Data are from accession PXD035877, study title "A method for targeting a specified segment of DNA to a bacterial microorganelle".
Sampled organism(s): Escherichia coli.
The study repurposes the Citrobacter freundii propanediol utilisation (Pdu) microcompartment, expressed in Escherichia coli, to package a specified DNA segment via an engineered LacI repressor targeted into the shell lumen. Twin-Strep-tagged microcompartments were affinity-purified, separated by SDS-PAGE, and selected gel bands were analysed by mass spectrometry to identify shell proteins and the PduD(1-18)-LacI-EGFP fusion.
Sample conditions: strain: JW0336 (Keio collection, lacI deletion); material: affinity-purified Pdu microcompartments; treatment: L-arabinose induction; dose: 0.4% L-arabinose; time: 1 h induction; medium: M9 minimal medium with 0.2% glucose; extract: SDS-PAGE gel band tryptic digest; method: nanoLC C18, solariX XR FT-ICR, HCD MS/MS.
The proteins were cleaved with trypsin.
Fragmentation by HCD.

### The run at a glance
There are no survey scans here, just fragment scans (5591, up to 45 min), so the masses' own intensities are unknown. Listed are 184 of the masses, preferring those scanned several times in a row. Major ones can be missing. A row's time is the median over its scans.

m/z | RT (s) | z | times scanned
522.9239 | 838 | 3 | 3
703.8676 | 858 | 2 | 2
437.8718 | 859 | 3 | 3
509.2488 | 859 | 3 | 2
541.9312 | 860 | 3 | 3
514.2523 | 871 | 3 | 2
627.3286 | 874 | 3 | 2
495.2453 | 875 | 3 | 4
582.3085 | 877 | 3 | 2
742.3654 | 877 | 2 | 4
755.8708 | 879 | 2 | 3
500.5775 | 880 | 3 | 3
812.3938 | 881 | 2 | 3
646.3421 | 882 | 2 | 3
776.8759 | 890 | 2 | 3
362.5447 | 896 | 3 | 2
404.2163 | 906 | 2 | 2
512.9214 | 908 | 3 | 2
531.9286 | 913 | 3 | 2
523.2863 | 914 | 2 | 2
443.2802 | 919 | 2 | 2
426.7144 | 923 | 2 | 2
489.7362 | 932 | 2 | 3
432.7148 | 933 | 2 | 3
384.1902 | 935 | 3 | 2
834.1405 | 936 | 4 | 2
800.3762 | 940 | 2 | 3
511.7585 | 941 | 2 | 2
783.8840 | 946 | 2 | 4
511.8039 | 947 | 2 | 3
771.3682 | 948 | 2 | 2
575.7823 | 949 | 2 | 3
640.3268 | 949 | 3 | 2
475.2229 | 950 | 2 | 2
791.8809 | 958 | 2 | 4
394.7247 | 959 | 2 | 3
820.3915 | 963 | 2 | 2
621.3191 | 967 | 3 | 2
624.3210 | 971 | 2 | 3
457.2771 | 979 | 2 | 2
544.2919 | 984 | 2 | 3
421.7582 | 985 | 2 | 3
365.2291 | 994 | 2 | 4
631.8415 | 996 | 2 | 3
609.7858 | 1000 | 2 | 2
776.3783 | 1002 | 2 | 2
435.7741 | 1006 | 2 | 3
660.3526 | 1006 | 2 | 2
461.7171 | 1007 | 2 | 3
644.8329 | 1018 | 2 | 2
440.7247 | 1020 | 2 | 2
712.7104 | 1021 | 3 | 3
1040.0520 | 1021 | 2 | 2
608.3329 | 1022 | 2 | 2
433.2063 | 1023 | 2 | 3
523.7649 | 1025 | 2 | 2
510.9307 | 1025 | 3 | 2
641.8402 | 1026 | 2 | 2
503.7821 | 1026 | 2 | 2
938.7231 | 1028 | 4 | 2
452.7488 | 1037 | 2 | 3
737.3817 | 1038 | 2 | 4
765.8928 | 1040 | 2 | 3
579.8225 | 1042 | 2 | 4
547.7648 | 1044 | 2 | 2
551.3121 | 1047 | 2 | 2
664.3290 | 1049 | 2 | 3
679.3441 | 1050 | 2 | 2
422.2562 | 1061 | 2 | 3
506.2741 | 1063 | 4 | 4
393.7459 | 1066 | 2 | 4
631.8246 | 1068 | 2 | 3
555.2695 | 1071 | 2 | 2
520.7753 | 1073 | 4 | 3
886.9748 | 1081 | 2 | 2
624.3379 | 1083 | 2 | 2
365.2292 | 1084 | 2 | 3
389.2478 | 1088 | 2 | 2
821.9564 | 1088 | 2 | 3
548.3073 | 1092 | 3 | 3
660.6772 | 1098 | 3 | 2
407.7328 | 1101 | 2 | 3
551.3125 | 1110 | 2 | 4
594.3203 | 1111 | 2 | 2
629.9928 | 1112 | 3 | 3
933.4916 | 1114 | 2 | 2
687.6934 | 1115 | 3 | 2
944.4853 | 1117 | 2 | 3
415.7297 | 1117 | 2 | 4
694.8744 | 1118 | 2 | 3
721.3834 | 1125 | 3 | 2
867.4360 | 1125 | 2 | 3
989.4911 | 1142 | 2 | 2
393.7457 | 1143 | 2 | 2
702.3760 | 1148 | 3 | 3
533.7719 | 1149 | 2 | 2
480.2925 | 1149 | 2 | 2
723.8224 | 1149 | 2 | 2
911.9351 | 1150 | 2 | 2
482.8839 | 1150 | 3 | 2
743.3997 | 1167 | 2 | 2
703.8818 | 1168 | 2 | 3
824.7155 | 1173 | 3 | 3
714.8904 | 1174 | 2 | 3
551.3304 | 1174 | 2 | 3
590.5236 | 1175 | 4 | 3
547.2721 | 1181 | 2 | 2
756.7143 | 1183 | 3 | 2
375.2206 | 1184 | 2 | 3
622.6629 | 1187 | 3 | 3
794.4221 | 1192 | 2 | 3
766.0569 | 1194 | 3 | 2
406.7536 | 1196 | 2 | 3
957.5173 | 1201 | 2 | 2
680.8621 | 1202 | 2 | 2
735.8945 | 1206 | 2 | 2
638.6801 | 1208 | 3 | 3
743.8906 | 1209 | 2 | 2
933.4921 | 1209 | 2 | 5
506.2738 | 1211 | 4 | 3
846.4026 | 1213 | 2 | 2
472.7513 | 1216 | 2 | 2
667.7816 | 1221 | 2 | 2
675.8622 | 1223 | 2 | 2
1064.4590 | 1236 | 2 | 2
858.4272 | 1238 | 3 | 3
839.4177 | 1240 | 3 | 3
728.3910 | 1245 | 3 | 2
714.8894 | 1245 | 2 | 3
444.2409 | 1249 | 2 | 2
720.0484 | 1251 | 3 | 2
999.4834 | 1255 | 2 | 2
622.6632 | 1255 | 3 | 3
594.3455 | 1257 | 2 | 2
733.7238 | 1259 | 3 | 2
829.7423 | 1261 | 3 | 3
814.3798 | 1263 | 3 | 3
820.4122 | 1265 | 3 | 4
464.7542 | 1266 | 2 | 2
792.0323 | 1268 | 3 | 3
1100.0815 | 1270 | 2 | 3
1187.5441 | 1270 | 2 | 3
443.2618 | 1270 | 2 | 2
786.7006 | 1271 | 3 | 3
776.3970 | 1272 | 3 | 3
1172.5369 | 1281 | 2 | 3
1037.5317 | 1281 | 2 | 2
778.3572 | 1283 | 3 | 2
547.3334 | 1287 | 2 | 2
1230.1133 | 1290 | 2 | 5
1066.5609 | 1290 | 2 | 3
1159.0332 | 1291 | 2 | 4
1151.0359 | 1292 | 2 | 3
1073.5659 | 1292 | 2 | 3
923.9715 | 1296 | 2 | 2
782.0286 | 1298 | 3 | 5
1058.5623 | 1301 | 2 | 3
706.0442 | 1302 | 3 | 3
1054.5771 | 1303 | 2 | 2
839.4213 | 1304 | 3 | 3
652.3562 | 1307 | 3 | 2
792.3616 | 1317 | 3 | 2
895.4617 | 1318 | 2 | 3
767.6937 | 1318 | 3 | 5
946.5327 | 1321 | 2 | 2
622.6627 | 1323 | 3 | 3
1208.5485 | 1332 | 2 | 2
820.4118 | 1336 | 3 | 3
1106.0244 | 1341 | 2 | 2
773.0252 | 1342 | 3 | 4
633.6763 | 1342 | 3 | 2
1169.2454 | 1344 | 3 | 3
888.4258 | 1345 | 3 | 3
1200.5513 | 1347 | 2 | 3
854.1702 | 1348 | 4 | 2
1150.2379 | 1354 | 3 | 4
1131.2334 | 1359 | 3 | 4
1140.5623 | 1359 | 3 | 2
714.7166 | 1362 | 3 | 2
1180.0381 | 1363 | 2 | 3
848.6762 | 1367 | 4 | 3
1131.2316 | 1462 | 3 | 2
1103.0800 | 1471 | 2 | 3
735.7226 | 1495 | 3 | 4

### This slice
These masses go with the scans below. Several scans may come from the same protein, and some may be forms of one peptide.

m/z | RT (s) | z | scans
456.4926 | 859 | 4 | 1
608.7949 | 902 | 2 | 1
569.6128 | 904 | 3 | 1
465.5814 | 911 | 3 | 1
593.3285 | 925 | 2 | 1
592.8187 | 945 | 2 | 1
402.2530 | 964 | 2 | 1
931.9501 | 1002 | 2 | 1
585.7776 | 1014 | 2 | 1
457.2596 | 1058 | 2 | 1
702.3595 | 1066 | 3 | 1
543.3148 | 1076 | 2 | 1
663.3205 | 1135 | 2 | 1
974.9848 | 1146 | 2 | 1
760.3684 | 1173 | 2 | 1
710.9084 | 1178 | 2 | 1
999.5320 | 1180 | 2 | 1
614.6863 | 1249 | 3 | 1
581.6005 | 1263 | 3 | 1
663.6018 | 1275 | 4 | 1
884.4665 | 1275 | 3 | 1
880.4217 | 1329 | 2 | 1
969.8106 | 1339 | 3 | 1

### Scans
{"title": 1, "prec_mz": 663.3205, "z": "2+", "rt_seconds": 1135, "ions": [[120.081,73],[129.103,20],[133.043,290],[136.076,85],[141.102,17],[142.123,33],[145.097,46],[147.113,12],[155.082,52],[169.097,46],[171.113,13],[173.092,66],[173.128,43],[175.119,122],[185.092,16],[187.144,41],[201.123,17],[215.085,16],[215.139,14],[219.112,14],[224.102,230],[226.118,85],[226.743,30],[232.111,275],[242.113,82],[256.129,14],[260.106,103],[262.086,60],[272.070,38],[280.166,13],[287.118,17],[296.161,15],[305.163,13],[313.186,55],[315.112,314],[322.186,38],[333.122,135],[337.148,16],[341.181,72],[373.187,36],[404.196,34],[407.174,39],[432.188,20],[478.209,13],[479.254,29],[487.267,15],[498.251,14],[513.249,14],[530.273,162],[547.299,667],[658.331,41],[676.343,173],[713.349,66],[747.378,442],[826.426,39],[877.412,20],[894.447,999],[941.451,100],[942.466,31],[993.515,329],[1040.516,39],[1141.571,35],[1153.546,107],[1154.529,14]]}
Sequence: ATC(+57.02)VFAEPQFR, 0.99
Protein: High-affinity zinc uptake system protein ZnuA (znuA, P39172)
Peak annotations:
- imm F, 120.081
- imm C(cam), 133.043
- a2, 145.097
- b2-H2O, 155.082
- b2, 173.092
- y1, 175.119
- FA internal, 219.112
- PQ internal, 226.118
- C(+57.02)V-CO internal, 232.111
- C(+57.02)V internal, 260.106
- TC(+57.02) internal, 262.086
- y2-NH3, 305.163
- b3-H2O, 315.112
- y2, 322.186
- b3, 333.122
- PQF internal, 373.187
- a4, 404.196
- C(+57.02)VF internal, 407.174
- b4, 432.188
- C(+57.02)VFA internal, 478.209
- y4-NH3, 530.273
- y4, 547.299
- y5-H2O, 658.331
- y5, 676.343
- y6, 747.378
- y7-NH3, 877.412
- y7, 894.447
- y8, 993.515
- y9, 1153.546

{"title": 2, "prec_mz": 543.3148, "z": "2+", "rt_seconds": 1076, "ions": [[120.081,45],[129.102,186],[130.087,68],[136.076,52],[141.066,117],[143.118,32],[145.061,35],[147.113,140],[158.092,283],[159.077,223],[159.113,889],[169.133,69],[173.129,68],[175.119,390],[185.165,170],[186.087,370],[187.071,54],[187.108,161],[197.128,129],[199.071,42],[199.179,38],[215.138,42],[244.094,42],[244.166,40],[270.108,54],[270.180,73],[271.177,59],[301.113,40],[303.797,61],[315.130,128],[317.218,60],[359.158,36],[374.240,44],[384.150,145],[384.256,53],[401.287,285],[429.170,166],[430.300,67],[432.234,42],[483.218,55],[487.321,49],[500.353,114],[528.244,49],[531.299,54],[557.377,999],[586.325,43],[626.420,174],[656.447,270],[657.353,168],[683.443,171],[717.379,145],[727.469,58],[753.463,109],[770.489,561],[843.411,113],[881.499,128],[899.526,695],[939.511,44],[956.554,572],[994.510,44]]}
Sequence: SVD(+57.02)TPVIGLK, 0.90
Protein: Cytochrome bd-I ubiquinol oxidase subunit 1 (cydA, P0ABJ9)
Peak annotations:
- y1-H2O, 129.102
- y1-NH3, 130.087
- y1, 147.113
- a2, 159.113
- b2, 187.108
- VIG internal, 270.180
- y3, 317.218
- b3, 359.158
- y4, 430.300
- y6, 626.420
- y7, 727.469
- y8-H2O, 881.499
- y8, 899.526
- b9, 939.511

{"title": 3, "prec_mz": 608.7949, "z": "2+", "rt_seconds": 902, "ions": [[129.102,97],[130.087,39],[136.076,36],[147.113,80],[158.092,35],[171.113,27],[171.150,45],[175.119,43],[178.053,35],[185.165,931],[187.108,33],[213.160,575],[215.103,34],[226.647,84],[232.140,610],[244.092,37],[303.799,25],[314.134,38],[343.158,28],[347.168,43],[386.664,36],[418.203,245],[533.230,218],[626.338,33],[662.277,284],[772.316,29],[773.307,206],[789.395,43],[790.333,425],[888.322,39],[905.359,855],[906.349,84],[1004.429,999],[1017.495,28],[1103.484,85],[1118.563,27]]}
Sequence: LVVDQEDADGR, 0.99
Protein: Oxygen-insensitive NAD(P)H nitroreductase (nfsB, P38489)
Peak annotations:
- y1-NH3, 158.092
- y1, 175.119
- a2, 185.165
- VD-CO internal, 187.108
- b2, 213.160
- VD internal, 215.103
- y2, 232.140
- DQ internal, 244.092
- y3, 347.168
- y7-H2O^2, 386.664
- y4, 418.203
- y5, 533.230
- y6, 662.277
- y7-H2O, 772.316
- y7-NH3, 773.307
- y7, 790.333
- y8, 905.359
- y9, 1004.429

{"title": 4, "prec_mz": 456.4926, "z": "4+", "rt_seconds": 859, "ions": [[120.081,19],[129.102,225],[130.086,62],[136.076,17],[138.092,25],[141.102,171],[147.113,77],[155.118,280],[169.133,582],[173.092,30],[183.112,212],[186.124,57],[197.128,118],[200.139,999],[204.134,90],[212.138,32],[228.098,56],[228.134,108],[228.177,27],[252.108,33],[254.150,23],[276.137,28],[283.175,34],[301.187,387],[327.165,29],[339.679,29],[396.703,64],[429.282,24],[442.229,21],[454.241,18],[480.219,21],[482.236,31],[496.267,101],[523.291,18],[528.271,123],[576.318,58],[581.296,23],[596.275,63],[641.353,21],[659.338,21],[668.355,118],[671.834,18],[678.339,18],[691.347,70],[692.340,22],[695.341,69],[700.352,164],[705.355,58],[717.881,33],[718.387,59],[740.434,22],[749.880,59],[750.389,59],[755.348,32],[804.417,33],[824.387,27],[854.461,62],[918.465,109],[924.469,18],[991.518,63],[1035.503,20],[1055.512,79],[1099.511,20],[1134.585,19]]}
Sequence: NIPVGSTVHNVEM(+15.99)KPGK, 0.99
Protein: Large ribosomal subunit protein uL2 (rplB, P60424)
Peak annotations:
- y1-H2O, 129.102
- y1-NH3, 130.086
- y1, 147.113
- PV-CO internal, 169.133
- y2-H2O, 186.124
- PV internal, 197.128
- a2, 200.139
- y2, 204.134
- b2, 228.134
- HN internal, 252.108
- PVG internal, 254.150
- M(+15.99)K internal, 276.137
- y3-H2O, 283.175
- y3, 301.187
- y4, 429.282
- PVGST internal, 442.229
- HNVE internal, 480.219
- y9-CH4SO^2, 496.267
- y9^2, 528.271
- y5, 576.318
- y13-CH4SO^2, 668.355
- y12^2, 671.834
- y13-H2O^2, 691.347
- y13^2, 700.352
- y6, 705.355
- y7-CH4SO, 740.434
- y14^2, 749.880
- y7, 804.417
- y8, 918.465
- y9, 1055.512

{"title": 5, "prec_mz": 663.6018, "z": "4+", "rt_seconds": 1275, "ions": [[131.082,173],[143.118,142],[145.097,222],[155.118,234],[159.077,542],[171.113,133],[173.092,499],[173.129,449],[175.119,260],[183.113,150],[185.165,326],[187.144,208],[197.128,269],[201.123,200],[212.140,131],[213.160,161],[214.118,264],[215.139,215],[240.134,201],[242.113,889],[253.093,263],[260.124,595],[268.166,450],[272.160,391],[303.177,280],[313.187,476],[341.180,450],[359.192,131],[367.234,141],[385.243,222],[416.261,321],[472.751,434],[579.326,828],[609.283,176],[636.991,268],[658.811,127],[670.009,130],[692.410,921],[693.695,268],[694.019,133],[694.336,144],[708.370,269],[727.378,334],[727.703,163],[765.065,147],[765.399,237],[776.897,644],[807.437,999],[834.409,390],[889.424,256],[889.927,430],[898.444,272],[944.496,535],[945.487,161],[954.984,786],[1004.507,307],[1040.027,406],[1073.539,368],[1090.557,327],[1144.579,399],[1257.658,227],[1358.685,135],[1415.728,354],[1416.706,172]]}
Sequence: TGTVLTAVLQDHGTLAEHDIYIAGR, 0.99
Protein: NAD(P)H-flavin reductase (fre, P0AEN3)
Peak annotations:
- a2, 131.082
- AV-CO internal, 143.118
- TA-CO internal, 145.097
- b2, 159.077
- AV internal, 171.113
- TA internal, 173.092
- TV-CO internal, 173.129
- y1, 175.119
- TV-H2O internal, 183.113
- VL-CO internal, 185.165
- LT-CO internal, 187.144
- LT-H2O internal, 197.128
- TV internal, 201.123
- VL internal, 213.160
- LT internal, 215.139
- b3-H2O, 242.113
- DH internal, 253.093
- b3, 260.124
- TAV internal, 272.160
- y3, 303.177
- b4-H2O, 341.180
- b4, 359.192
- VLTA internal, 385.243
- y4, 416.261
- y8^2, 472.751
- y5, 579.326
- y17^3, 636.991
- y18^3, 670.009
- y6, 692.410
- y19^3, 693.695
- y13^2, 708.370
- y20^3, 727.378
- y21^3, 765.065
- y21^3 isotope, 765.399
- y14^2, 776.897
- y7, 807.437
- y15^2, 834.409
- y16-NH3^2, 889.927
- y16^2, 898.444
- y8, 944.496
- y17^2, 954.984
- y18^2, 1004.507
- y19^2, 1040.027
- y9, 1073.539
- y20^2, 1090.557
- y10, 1144.579
- y11, 1257.658
- y13, 1415.728

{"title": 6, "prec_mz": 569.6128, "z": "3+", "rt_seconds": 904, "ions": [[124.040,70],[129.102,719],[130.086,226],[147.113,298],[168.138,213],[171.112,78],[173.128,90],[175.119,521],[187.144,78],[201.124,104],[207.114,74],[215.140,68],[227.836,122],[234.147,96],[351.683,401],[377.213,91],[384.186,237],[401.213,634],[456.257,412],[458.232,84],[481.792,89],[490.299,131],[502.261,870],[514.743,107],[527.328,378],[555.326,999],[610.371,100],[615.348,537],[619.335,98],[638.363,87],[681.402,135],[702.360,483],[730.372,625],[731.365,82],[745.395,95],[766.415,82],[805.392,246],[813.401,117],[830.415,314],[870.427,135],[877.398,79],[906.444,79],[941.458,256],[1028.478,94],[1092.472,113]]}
Sequence: RVEAVM(+15.99)AGM(+15.99)DITPER, 0.99
Protein: Putative ABC transporter arginine-binding protein 2 (artI, P30859)
Peak annotations:
- AV internal, 171.112
- y1, 175.119
- IT-CO internal, 187.144
- IT internal, 215.140
- b6^2, 351.683
- y3-NH3, 384.186
- y3, 401.213
- b4, 456.257
- y4, 502.261
- a5, 527.328
- b5, 555.326
- y5, 615.348
- b6-CH4SO, 638.363
- b6, 702.360
- y6, 730.372
- b8-CH4SO, 766.415
- b8-NH3, 813.401
- b8, 830.415
- y8-CH4SO, 870.427
- y7, 877.398
- b10-CH4SO, 1028.478
- b10, 1092.472

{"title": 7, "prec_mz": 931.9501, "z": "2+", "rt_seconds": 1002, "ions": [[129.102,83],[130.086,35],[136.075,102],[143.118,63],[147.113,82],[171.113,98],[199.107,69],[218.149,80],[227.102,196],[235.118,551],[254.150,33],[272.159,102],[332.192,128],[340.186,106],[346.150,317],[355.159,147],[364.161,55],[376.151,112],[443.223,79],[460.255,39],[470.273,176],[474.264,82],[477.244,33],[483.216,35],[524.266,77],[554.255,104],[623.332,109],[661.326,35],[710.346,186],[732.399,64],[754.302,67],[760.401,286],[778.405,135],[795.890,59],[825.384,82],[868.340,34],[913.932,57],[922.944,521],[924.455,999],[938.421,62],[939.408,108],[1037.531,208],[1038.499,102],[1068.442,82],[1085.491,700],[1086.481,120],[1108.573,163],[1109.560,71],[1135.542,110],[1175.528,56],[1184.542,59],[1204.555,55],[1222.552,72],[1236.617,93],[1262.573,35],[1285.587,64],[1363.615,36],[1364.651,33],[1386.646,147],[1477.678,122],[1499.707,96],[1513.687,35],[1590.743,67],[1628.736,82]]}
Sequence: HPEITTVPYDSYQNAK, 0.99
Protein: Putative ABC transporter arginine-binding protein 2 (artI, P30859)
Peak annotations:
- y1-H2O, 129.102
- y1-NH3, 130.086
- imm Y, 136.075
- y1, 147.113
- PE-CO internal, 199.107
- y2, 218.149
- PE internal, 227.102
- b2, 235.118
- y3, 332.192
- PEI internal, 340.186
- b3-H2O, 346.150
- b3, 364.161
- PYD internal, 376.151
- y4-NH3, 443.223
- y4, 460.255
- b4, 477.244
- b6-H2O, 661.326
- y6, 710.346
- PYDSYQ internal, 754.302
- b7-H2O, 760.401
- b7, 778.405
- y7, 825.384
- p-H2O^2, 922.944
- y9, 1085.491
- b10-H2O, 1135.542
- y10, 1184.542
- b11-H2O, 1222.552
- y11, 1285.587
- y12, 1386.646
- b13-H2O, 1513.687
- b14-NH3, 1628.736

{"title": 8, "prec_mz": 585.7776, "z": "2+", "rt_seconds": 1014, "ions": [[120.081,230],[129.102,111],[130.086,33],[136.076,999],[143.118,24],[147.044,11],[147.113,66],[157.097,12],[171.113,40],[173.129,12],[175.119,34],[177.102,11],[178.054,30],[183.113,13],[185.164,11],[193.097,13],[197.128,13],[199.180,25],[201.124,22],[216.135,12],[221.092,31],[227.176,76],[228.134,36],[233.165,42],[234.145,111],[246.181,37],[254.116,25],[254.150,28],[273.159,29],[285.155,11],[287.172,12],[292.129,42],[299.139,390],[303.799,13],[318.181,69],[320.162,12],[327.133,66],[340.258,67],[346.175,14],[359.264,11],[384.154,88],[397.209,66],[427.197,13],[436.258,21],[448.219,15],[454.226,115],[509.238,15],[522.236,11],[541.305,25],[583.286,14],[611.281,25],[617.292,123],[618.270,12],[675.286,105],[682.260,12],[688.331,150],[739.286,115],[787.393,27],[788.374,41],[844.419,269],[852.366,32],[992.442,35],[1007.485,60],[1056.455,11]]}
Sequence: YYGVAYGYSK, 0.99
Protein: PTS system mannose-specific EIID component (manZ, P69807)
Peak annotations:
- y1-H2O, 129.102
- y1-NH3, 130.086
- imm Y, 136.076
- VA-CO internal, 143.118
- y1, 147.113
- GV internal, 157.097
- VA internal, 171.113
- YG-CO internal, 193.097
- y2-H2O, 216.135
- YG internal, 221.092
- GVA internal, 228.134
- y2, 234.145
- AYG internal, 292.129
- a2, 299.139
- YGV internal, 320.162
- b2, 327.133
- b3, 384.154
- y3, 397.209
- y4, 454.226
- y5, 617.292
- y6, 688.331
- y7, 787.393
- y8, 844.419
- y9, 1007.485

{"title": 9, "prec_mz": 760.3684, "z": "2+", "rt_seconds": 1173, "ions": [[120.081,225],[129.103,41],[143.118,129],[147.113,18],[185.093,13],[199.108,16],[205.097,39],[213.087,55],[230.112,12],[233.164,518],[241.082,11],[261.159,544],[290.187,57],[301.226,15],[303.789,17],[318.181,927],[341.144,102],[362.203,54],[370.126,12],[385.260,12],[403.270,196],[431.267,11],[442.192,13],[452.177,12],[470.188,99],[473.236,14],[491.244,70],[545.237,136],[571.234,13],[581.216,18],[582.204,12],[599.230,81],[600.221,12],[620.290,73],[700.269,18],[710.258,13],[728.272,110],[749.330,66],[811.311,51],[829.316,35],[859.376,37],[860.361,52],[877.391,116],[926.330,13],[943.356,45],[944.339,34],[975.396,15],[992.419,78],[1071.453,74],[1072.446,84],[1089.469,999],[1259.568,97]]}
Sequence: unidentified

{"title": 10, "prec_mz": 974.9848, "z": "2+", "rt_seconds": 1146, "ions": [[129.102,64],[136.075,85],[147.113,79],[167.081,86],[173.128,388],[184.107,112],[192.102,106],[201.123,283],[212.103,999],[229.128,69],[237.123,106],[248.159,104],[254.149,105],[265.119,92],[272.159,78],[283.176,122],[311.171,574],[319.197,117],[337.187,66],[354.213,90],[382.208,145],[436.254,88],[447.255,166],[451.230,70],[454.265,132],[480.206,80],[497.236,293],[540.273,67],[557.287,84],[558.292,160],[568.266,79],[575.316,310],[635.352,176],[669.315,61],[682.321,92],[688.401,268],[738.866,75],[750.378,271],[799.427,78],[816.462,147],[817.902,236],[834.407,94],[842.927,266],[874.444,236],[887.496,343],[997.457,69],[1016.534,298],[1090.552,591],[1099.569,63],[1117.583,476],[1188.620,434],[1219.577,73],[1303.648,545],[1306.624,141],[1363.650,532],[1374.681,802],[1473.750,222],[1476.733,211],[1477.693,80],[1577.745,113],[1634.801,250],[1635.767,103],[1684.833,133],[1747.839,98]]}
Sequence: YTPNVADATEAQIQQATK, 0.99
Protein: Cytochrome bd-I ubiquinol oxidase subunit 1 (cydA, P0ABJ9)
Peak annotations:
- y1-H2O, 129.102
- imm Y, 136.075
- y1, 147.113
- PN-CO internal, 184.107
- PN internal, 212.103
- a2, 237.123
- y2, 248.159
- b2, 265.119
- PNV internal, 311.171
- y3, 319.197
- PNVA internal, 382.208
- y4, 447.255
- PNVAD internal, 497.236
- y5-NH3, 558.292
- y5, 575.316
- y6, 688.401
- y7-NH3, 799.427
- y7, 816.462
- y16-NH3^2, 834.407
- y16^2, 842.927
- y8, 887.496
- y9, 1016.534
- y10-H2O, 1099.569
- y10, 1117.583
- y11, 1188.620
- y12, 1303.648
- y13, 1374.681
- y14, 1473.750
- y16, 1684.833

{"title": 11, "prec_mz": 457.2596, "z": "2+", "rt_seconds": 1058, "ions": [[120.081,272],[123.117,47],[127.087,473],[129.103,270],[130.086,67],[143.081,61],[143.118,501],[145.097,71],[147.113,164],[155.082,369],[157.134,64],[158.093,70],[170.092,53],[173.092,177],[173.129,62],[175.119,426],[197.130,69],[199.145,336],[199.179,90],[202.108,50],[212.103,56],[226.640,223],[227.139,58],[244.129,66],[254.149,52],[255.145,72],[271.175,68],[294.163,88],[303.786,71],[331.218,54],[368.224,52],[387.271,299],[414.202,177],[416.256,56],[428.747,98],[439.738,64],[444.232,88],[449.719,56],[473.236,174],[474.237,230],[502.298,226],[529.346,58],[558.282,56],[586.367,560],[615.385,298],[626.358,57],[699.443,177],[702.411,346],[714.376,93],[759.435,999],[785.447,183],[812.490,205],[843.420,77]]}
Sequence: GPGSLDVLR, 0.99
Protein: Bis(5'-nucleosyl)-tetraphosphatase, symmetrical (apaH, Q8XA15)
Peak annotations:
- a2, 127.087
- b2, 155.082
- y1-NH3, 158.093
- y1, 175.119
- b3, 212.103
- y2-NH3, 271.175
- y3, 387.271
- y8^2, 428.747
- y4, 502.298
- y5, 615.385
- y6, 702.411
- y7, 759.435

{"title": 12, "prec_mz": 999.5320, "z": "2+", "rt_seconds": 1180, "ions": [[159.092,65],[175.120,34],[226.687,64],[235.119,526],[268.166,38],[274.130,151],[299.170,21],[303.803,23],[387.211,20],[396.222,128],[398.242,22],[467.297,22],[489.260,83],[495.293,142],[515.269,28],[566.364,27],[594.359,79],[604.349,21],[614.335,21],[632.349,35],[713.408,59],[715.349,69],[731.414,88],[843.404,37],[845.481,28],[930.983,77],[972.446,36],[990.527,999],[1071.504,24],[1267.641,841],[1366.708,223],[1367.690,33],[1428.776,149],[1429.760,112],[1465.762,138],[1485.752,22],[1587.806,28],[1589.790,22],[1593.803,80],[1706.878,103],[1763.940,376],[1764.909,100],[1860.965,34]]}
Sequence: HPGLQVVPVVEQPEAGWR, 0.99
Protein: NAD(P)H-flavin reductase (fre, P0AEN3)
Peak annotations:
- imm W, 159.092
- y1, 175.120
- b2, 235.119
- PGL internal, 268.166
- b3-H2O, 274.130
- GLQ internal, 299.170
- b4-H2O, 387.211
- PGLQ internal, 396.222
- y4, 489.260
- PGLQV internal, 495.293
- b5-H2O, 515.269
- PGLQVV internal, 594.359
- b6-H2O, 614.335
- b6, 632.349
- b7-H2O, 713.408
- y6, 715.349
- b7, 731.414
- y7, 843.404
- y8, 972.446
- p-H2O^2, 990.527
- y9, 1071.504
- y11, 1267.641
- y12, 1366.708
- y13, 1465.762
- y16, 1763.940
- y17, 1860.965

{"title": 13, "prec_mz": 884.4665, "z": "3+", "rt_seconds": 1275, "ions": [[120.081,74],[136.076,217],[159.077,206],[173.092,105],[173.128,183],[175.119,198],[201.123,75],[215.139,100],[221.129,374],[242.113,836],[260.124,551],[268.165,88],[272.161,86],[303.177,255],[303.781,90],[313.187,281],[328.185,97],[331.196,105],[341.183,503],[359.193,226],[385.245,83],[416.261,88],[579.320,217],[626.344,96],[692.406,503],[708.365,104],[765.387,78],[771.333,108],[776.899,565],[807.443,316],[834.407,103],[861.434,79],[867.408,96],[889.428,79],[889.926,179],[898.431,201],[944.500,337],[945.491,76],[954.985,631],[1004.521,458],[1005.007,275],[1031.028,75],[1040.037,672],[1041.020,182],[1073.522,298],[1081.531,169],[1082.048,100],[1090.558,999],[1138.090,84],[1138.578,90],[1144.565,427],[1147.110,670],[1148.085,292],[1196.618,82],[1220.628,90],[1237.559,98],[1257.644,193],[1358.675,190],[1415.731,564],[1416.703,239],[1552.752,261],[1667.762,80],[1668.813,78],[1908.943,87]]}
The same neutral mass as scan 5, at another charge and at about the same time. Shared peaks include scan 5's y13^2, y14^2, y15^2, y16^2, y17^2, y18^2, y19^2 and y20^2.
Sequence: TGTVLTAVLQDHGTLAEHDIYIAGR, 0.99
Protein: NAD(P)H-flavin reductase (fre, P0AEN3)
Peak annotations:
- imm Y, 136.076
- b2, 159.077
- TA internal, 173.092
- TV-CO internal, 173.128
- y1, 175.119
- TV internal, 201.123
- LT internal, 215.139
- b3-H2O, 242.113
- b3, 260.124
- TAV internal, 272.161
- y3, 303.177
- a4, 331.196
- b4-H2O, 341.183
- b4, 359.193
- VLTA internal, 385.245
- y4, 416.261
- y5, 579.320
- b7-H2O, 626.344
- y6, 692.406
- y13^2, 708.365
- y14^2, 776.899
- y7, 807.443
- y15^2, 834.407
- y16-H2O^2, 889.428
- y16-NH3^2, 889.926
- y16^2, 898.431
- y8, 944.500
- y17^2, 954.985
- y18^2, 1004.521
- y19-H2O^2, 1031.028
- y19^2, 1040.037
- y9, 1073.522
- y20-NH3^2, 1082.048
- y20^2, 1090.558
- y21-H2O^2, 1138.090
- y21-NH3^2, 1138.578
- y10, 1144.565
- y21^2, 1147.110
- y22^2, 1196.618
- y11, 1257.644
- y13, 1415.731
- y17, 1908.943

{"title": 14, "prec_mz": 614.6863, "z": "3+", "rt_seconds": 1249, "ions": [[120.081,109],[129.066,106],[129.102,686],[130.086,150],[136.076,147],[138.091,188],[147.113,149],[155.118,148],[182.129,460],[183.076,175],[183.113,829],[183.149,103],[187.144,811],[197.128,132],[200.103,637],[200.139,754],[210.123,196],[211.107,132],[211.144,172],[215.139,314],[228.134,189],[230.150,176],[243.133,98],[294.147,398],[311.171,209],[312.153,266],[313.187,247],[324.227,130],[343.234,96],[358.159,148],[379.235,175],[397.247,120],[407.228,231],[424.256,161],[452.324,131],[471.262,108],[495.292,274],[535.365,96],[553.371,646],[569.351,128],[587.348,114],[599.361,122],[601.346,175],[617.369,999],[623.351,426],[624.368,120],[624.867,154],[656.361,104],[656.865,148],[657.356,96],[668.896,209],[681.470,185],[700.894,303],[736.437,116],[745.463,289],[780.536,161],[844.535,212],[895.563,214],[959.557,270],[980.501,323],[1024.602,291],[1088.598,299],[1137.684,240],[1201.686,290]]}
Sequence: QVTIAQLEDVKPLLM(+15.99)K, 0.99
Protein: High-affinity zinc uptake system protein ZnuA (znuA, P39172)
Peak annotations:
- y1-H2O, 129.102
- y1-NH3, 130.086
- y1, 147.113
- PL-CO internal, 183.149
- TI-CO internal, 187.144
- TI-H2O internal, 197.128
- AQ internal, 200.103
- a2, 200.139
- b2-H2O, 210.123
- b2-NH3, 211.107
- PL internal, 211.144
- TI internal, 215.139
- b2, 228.134
- y2-CH4SO, 230.150
- LE internal, 243.133
- y2, 294.147
- b3-H2O, 311.171
- b3-NH3, 312.153
- IAQ internal, 313.187
- PLL internal, 324.227
- y3-CH4SO, 343.234
- LED internal, 358.159
- y3, 407.228
- b4-H2O, 424.256
- KPLL internal, 452.324
- PLLM(+15.99) internal, 471.262
- b5-H2O, 495.292
- y5-CH4SO, 553.371
- y10-CH4SO^2, 569.351
- y10^2, 601.346
- y5, 617.369
- b6-H2O, 623.351
- y11-NH3^2, 656.865
- y12-CH4SO^2, 668.896
- y6-CH4SO, 681.470
- y12^2, 700.894
- b7-H2O, 736.437
- y6, 745.463
- y7-CH4SO, 780.536
- y7, 844.535
- y8-CH4SO, 895.563
- y8, 959.557
- b9-H2O, 980.501
- y9-CH4SO, 1024.602
- y9, 1088.598
- y10-CH4SO, 1137.684
- y10, 1201.686

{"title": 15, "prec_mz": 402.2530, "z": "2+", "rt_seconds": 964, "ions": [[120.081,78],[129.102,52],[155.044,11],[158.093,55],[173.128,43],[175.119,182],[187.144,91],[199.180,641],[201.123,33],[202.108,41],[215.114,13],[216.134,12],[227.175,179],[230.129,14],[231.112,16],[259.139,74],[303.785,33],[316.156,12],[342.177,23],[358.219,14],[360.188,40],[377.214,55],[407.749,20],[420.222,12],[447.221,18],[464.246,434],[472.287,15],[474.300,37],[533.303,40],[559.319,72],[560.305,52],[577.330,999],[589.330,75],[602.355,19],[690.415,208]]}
Sequence: LLLSTTR, 0.99
Protein: Arabinose operon regulatory protein (araC, P0A9E1)
Peak annotations:
- y1-NH3, 158.093
- LS-CO internal, 173.128
- y1, 175.119
- a2, 199.180
- LS internal, 201.123
- b2, 227.175
- y2-NH3, 259.139
- y3-NH3, 360.188
- y3, 377.214
- y4-NH3, 447.221
- y4, 464.246
- y5-H2O, 559.319
- y5-NH3, 560.305
- y5, 577.330
- y6, 690.415

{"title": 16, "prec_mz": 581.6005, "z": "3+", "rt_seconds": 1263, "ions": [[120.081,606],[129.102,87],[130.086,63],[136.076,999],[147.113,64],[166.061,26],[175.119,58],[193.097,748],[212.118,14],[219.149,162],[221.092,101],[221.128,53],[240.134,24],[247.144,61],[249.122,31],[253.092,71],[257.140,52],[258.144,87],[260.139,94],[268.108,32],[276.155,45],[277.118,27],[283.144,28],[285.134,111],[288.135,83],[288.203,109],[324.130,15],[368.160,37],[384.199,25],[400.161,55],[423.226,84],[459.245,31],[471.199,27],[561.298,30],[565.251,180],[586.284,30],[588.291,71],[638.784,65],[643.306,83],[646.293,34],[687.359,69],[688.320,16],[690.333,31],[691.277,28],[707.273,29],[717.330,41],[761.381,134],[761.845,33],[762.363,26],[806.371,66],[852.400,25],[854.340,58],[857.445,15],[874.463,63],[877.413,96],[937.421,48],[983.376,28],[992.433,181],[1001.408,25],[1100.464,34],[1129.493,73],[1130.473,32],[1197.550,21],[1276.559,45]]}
Sequence: GYFVFHDAYGYFEK, 0.99
Protein: High-affinity zinc uptake system protein ZnuA (znuA, P39172)
Peak annotations:
- imm F, 120.081
- y1-H2O, 129.102
- y1-NH3, 130.086
- imm Y, 136.076
- y1, 147.113
- a2, 193.097
- y3^2, 212.118
- FV-CO internal, 219.149
- b2, 221.092
- FV internal, 247.144
- FE-CO internal, 249.122
- HD internal, 253.092
- y2-H2O, 258.144
- y2, 276.155
- FE internal, 277.118
- y4-NH3^2, 285.134
- HDA internal, 324.130
- b3, 368.160
- VFH internal, 384.199
- FHD internal, 400.161
- y3, 423.226
- FHDA internal, 471.199
- y9^2, 565.251
- y4, 586.284
- y10^2, 638.784
- y5, 643.306
- y11^2, 688.320
- y12^2, 761.845
- y6, 806.371
- y7, 877.413
- b8, 937.421
- y8, 992.433
- y9, 1129.493
- y10, 1276.559

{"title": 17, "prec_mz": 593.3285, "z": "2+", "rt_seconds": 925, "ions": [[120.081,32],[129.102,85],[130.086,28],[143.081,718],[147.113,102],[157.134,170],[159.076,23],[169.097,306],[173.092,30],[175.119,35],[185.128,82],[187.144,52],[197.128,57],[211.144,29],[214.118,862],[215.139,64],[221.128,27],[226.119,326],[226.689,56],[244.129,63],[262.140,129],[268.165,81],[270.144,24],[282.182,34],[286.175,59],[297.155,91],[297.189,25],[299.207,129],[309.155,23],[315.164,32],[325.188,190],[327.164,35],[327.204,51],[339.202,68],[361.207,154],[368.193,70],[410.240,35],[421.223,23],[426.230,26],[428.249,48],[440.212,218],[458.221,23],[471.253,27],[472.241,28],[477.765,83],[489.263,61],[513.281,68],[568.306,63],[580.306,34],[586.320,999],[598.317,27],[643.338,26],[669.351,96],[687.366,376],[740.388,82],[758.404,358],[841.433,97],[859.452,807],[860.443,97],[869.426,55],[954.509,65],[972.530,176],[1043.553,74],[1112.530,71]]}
Sequence: AAALTATPQVDK, 0.99
Protein: Isochorismate synthase EntC (entC, P0AEJ3)
Peak annotations:
- y1-H2O, 129.102
- y1-NH3, 130.086
- b2, 143.081
- y1, 147.113
- AL-CO internal, 157.134
- TA internal, 173.092
- AL internal, 185.128
- LT-CO internal, 187.144
- LT-H2O internal, 197.128
- b3, 214.118
- LT internal, 215.139
- PQ internal, 226.119
- y2-H2O, 244.129
- y2, 262.140
- ALT-H2O internal, 268.165
- ATP internal, 270.144
- ALT internal, 286.175
- a4, 299.207
- TPQ-H2O internal, 309.155
- PQV internal, 325.188
- TPQ internal, 327.164
- b4, 327.204
- y3, 361.207
- b5-H2O, 410.240
- y8-H2O^2, 421.223
- b5, 428.249
- PQVD internal, 440.212
- y4-H2O, 471.253
- y4-NH3, 472.241
- y9-H2O^2, 477.765
- y4, 489.263
- y10-H2O^2, 513.281
- y5-H2O, 568.306
- y5, 586.320
- y6-H2O, 669.351
- y6, 687.366
- y7-H2O, 740.388
- y7, 758.404
- y8-H2O, 841.433
- y8, 859.452
- y9, 972.530

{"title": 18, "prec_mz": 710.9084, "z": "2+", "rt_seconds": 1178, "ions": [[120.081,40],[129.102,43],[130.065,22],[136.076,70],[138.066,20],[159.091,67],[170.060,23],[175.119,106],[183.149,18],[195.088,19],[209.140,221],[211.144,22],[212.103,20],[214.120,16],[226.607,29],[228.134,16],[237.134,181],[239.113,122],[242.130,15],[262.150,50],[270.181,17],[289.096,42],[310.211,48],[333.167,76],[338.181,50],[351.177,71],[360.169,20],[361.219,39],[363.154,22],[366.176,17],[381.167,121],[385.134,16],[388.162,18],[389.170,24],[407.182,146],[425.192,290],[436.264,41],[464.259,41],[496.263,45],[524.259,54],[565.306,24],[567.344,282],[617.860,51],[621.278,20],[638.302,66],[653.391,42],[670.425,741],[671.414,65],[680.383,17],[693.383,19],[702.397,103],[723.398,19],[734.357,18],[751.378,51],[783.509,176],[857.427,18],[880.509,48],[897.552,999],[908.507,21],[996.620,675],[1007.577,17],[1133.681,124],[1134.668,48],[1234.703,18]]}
Sequence: WTHVNIPLVVSR, 0.99
Protein: PTS system mannose-specific EIID component (manZ, P69807)
Peak annotations:
- imm W, 159.091
- y1, 175.119
- IP-CO internal, 183.149
- HV-CO internal, 209.140
- IP internal, 211.144
- VN internal, 214.120
- NI internal, 228.134
- HV internal, 237.134
- TH internal, 239.113
- y2, 262.150
- PLV internal, 310.211
- THV internal, 338.181
- HVN internal, 351.177
- y3, 361.219
- b3-H2O, 407.182
- b3, 425.192
- HVNI internal, 464.259
- a4, 496.263
- b4, 524.259
- y10^2, 567.344
- y11^2, 617.860
- b5-NH3, 621.278
- b5, 638.302
- y6-NH3, 653.391
- y6, 670.425
- p-NH3^2, 702.397
- b6-NH3, 734.357
- b6, 751.378
- y7, 783.509
- y8, 897.552
- y9, 996.620
- y10, 1133.681

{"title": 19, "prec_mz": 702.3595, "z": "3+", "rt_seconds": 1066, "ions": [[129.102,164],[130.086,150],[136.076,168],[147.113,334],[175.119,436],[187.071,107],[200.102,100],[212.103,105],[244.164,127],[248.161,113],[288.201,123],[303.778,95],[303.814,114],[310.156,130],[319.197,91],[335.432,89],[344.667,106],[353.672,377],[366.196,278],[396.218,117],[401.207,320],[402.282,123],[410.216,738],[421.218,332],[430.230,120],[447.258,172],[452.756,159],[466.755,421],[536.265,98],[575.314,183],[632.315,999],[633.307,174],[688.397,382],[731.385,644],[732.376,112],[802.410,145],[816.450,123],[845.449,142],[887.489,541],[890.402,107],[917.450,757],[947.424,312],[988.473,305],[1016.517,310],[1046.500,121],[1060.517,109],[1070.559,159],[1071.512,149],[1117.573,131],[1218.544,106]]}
Against scan 10, the neutral mass is about 156.10 Da heavier. Shared peaks include that scan's y3, y4, y5, y6, y7, y8, y9 and y10. Shifted by that mass: scan 10's b2 to 421.218 (b3 here).
Sequence: RYTPNVADATEAQIQQATK, 0.99
Protein: Cytochrome bd-I ubiquinol oxidase subunit 1 (cydA, P0ABJ9)
Peak annotations:
- y1-H2O, 129.102
- y1-NH3, 130.086
- imm Y, 136.076
- y1, 147.113
- AD internal, 187.071
- AQ internal, 200.102
- PN internal, 212.103
- y2, 248.161
- y3, 319.197
- b6^2, 366.196
- b3, 421.218
- y4-NH3, 430.230
- y4, 447.258
- b10-H2O^2, 536.265
- y5, 575.314
- b5, 632.315
- y6, 688.397
- b6, 731.385
- b7, 802.410
- y7, 816.450
- y8, 887.489
- b8, 917.450
- b9, 988.473
- y9, 1016.517
- b10-H2O, 1071.512
- y10, 1117.573

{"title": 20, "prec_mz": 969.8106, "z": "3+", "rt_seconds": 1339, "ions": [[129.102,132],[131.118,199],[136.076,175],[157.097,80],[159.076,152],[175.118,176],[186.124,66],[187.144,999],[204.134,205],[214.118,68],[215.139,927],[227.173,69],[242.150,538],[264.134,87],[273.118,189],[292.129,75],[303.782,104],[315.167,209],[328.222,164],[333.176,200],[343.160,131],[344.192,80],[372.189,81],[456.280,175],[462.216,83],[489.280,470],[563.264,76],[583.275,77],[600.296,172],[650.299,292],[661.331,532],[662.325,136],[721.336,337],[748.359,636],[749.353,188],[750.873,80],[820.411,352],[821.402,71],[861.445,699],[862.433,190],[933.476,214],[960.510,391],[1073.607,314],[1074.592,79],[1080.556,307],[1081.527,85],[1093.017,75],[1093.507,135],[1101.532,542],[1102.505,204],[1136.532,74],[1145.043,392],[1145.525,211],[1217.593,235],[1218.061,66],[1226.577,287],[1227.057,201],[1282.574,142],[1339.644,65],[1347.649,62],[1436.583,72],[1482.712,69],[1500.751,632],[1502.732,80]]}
Sequence: TLLQYSPSSTNSQPWHFIVASTEEGK, 0.99
Protein: Oxygen-insensitive NAD(P)H nitroreductase (nfsB, P38489)
Peak annotations:
- y1-H2O, 129.102
- imm Y, 136.076
- AS internal, 159.076
- y2-H2O, 186.124
- a2, 187.144
- y2, 204.134
- b2, 215.139
- LL internal, 227.173
- LQ internal, 242.150
- QY-CO internal, 264.134
- QY internal, 292.129
- y3-H2O, 315.167
- b3, 328.222
- y3, 333.176
- b4, 456.280
- y4, 462.216
- y5, 563.264
- y11-H2O^2, 600.296
- y6, 650.299
- y7, 721.336
- y13^2, 750.873
- y8, 820.411
- y9, 933.476
- y10, 1080.556
- y20-NH3^2, 1093.017
- y20^2, 1101.532
- y21-NH3^2, 1136.532
- y21^2, 1145.043
- y11, 1217.593
- y22-NH3^2, 1218.061
- y22^2, 1226.577
- y13-H2O, 1482.712
- y13, 1500.751

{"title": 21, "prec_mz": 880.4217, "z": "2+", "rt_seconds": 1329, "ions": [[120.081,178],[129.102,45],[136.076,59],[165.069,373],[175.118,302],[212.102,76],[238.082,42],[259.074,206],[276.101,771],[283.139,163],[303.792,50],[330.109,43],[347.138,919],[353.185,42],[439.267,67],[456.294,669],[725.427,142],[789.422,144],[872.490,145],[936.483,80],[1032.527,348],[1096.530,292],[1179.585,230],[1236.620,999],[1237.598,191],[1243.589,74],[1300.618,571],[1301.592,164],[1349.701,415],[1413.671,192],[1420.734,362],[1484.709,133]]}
Sequence: M(+15.99)QALGFC(+57.02)FSM(+15.99)VPAIR, 0.99
Protein: PTS system mannose-specific EIID component (manZ, P69807)
Peak annotations:
- imm F, 120.081
- y1, 175.118
- b2-CH4SO, 212.102
- b2-NH3, 259.074
- b2, 276.101
- b3-CH4SO, 283.139
- b3-NH3, 330.109
- b3, 347.138
- y4-NH3, 439.267
- y4, 456.294
- y7-CH4SO, 725.427
- y7, 789.422
- y8, 936.483
- y9-CH4SO, 1032.527
- y9, 1096.530
- y11-CH4SO, 1236.620
- y10, 1243.589
- y11, 1300.618
- y12-CH4SO, 1349.701
- y13-CH4SO, 1420.734
- y13, 1484.709

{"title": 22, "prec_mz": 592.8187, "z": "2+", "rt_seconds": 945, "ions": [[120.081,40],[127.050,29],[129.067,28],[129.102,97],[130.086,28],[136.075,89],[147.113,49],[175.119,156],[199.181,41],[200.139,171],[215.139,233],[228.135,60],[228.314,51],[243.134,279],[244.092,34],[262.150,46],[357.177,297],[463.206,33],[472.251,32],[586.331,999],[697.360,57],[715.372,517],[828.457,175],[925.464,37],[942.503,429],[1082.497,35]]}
Sequence: LENIEPVQSR, 0.99
Protein: Ribosomal RNA small subunit methyltransferase G (rsmG, P0A6U7)
Peak annotations:
- y1, 175.119
- NI-CO internal, 200.139
- a2, 215.139
- NI internal, 228.135
- b2, 243.134
- EN internal, 244.092
- y2, 262.150
- b3, 357.177
- y4-NH3, 472.251
- y5, 586.331
- y6-H2O, 697.360
- y6, 715.372
- y7, 828.457
- y8, 942.503

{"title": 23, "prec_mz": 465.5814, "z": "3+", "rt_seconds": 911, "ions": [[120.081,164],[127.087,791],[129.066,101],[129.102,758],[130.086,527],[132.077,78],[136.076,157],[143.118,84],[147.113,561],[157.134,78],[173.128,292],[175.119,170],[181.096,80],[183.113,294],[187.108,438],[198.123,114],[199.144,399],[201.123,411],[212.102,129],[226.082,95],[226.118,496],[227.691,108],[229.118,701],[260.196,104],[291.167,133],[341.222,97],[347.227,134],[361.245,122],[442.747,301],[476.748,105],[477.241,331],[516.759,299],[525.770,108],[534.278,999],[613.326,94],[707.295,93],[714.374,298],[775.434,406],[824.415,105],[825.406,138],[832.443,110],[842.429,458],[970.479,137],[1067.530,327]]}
Sequence: IDVPQQTHDTLK, 0.99
Protein: 5-amino-6-(5-phospho-D-ribitylamino)uracil phosphatase YigB (yigB, P0ADP0)
Peak annotations:
- y1-H2O, 129.102
- y1-NH3, 130.086
- y1, 147.113
- PQ-CO internal, 198.123
- a2, 201.123
- PQ internal, 226.118
- b2, 229.118
- y2, 260.196
- y3, 361.245
- y8-H2O^2, 476.748
- y8-NH3^2, 477.241
- y9-NH3^2, 525.770
- y9^2, 534.278
- y5, 613.326
- y6, 714.374
- y7-H2O, 824.415
- y7-NH3, 825.406
- y7, 842.429
- y8, 970.479
- y9, 1067.530

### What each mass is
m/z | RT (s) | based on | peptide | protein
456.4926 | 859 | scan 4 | NIPVGSTVHNVEM(+15.99)KPGK | rplB
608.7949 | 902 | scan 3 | LVVDQEDADGR | nfsB
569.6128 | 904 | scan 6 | RVEAVM(+15.99)AGM(+15.99)DITPER | artI
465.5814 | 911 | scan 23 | IDVPQQTHDTLK | yigB
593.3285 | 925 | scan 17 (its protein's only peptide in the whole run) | AAALTATPQVDK | entC (rests on one peptide)
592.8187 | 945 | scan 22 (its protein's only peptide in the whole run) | LENIEPVQSR | rsmG (rests on one peptide)
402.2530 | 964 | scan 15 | LLLSTTR | araC
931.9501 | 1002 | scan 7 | HPEITTVPYDSYQNAK | artI
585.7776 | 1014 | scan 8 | YYGVAYGYSK | manZ
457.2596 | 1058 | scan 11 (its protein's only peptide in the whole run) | GPGSLDVLR | apaH (rests on one peptide)
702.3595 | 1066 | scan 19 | RYTPNVADATEAQIQQATK | cydA
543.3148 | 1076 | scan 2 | SVD(+57.02)TPVIGLK | cydA
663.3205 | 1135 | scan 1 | ATC(+57.02)VFAEPQFR | znuA
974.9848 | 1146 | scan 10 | YTPNVADATEAQIQQATK | cydA
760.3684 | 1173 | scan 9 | unlabelled | -
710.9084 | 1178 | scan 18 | WTHVNIPLVVSR | manZ
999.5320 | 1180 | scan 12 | HPGLQVVPVVEQPEAGWR | fre
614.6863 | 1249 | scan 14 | QVTIAQLEDVKPLLM(+15.99)K | znuA
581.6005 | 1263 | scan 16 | GYFVFHDAYGYFEK | znuA
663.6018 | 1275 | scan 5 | TGTVLTAVLQDHGTLAEHDIYIAGR | fre
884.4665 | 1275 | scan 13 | TGTVLTAVLQDHGTLAEHDIYIAGR | fre
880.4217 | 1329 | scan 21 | M(+15.99)QALGFC(+57.02)FSM(+15.99)VPAIR | manZ
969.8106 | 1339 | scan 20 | TLLQYSPSSTNSQPWHFIVASTEEGK | nfsB

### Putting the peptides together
- Scans 1, 14 and 16: 3 peptides of High-affinity zinc uptake system protein ZnuA (znuA, P39172). These scans cover residues 101-116, 202-215 and 250-260 of its 310 residues.
- Scans 2, 10 and 19: 3 peptides of Cytochrome bd-I ubiquinol oxidase subunit 1 (cydA, P0ABJ9). These scans cover residues 299-308 and 359-377 of its 522 residues.
- Scans 3 and 20: 2 peptides of Oxygen-insensitive NAD(P)H nitroreductase (nfsB, P38489). These scans cover residues 32-57 and 97-107 of its 217 residues.
- Scans 5, 12 and 13: 2 peptides of NAD(P)H-flavin reductase (fre, P0AEN3). These scans cover residues 159-176 and 179-203 of its 233 residues.
- Scans 6 and 7: 2 peptides of Putative ABC transporter arginine-binding protein 2 (artI, P30859). These scans cover residues 80-94 and 145-160 of its 243 residues.
- Scans 8, 18 and 21: 3 peptides of PTS system mannose-specific EIID component (manZ, P69807). These scans cover residues 37-51, 163-172 and 207-218 of its 283 residues.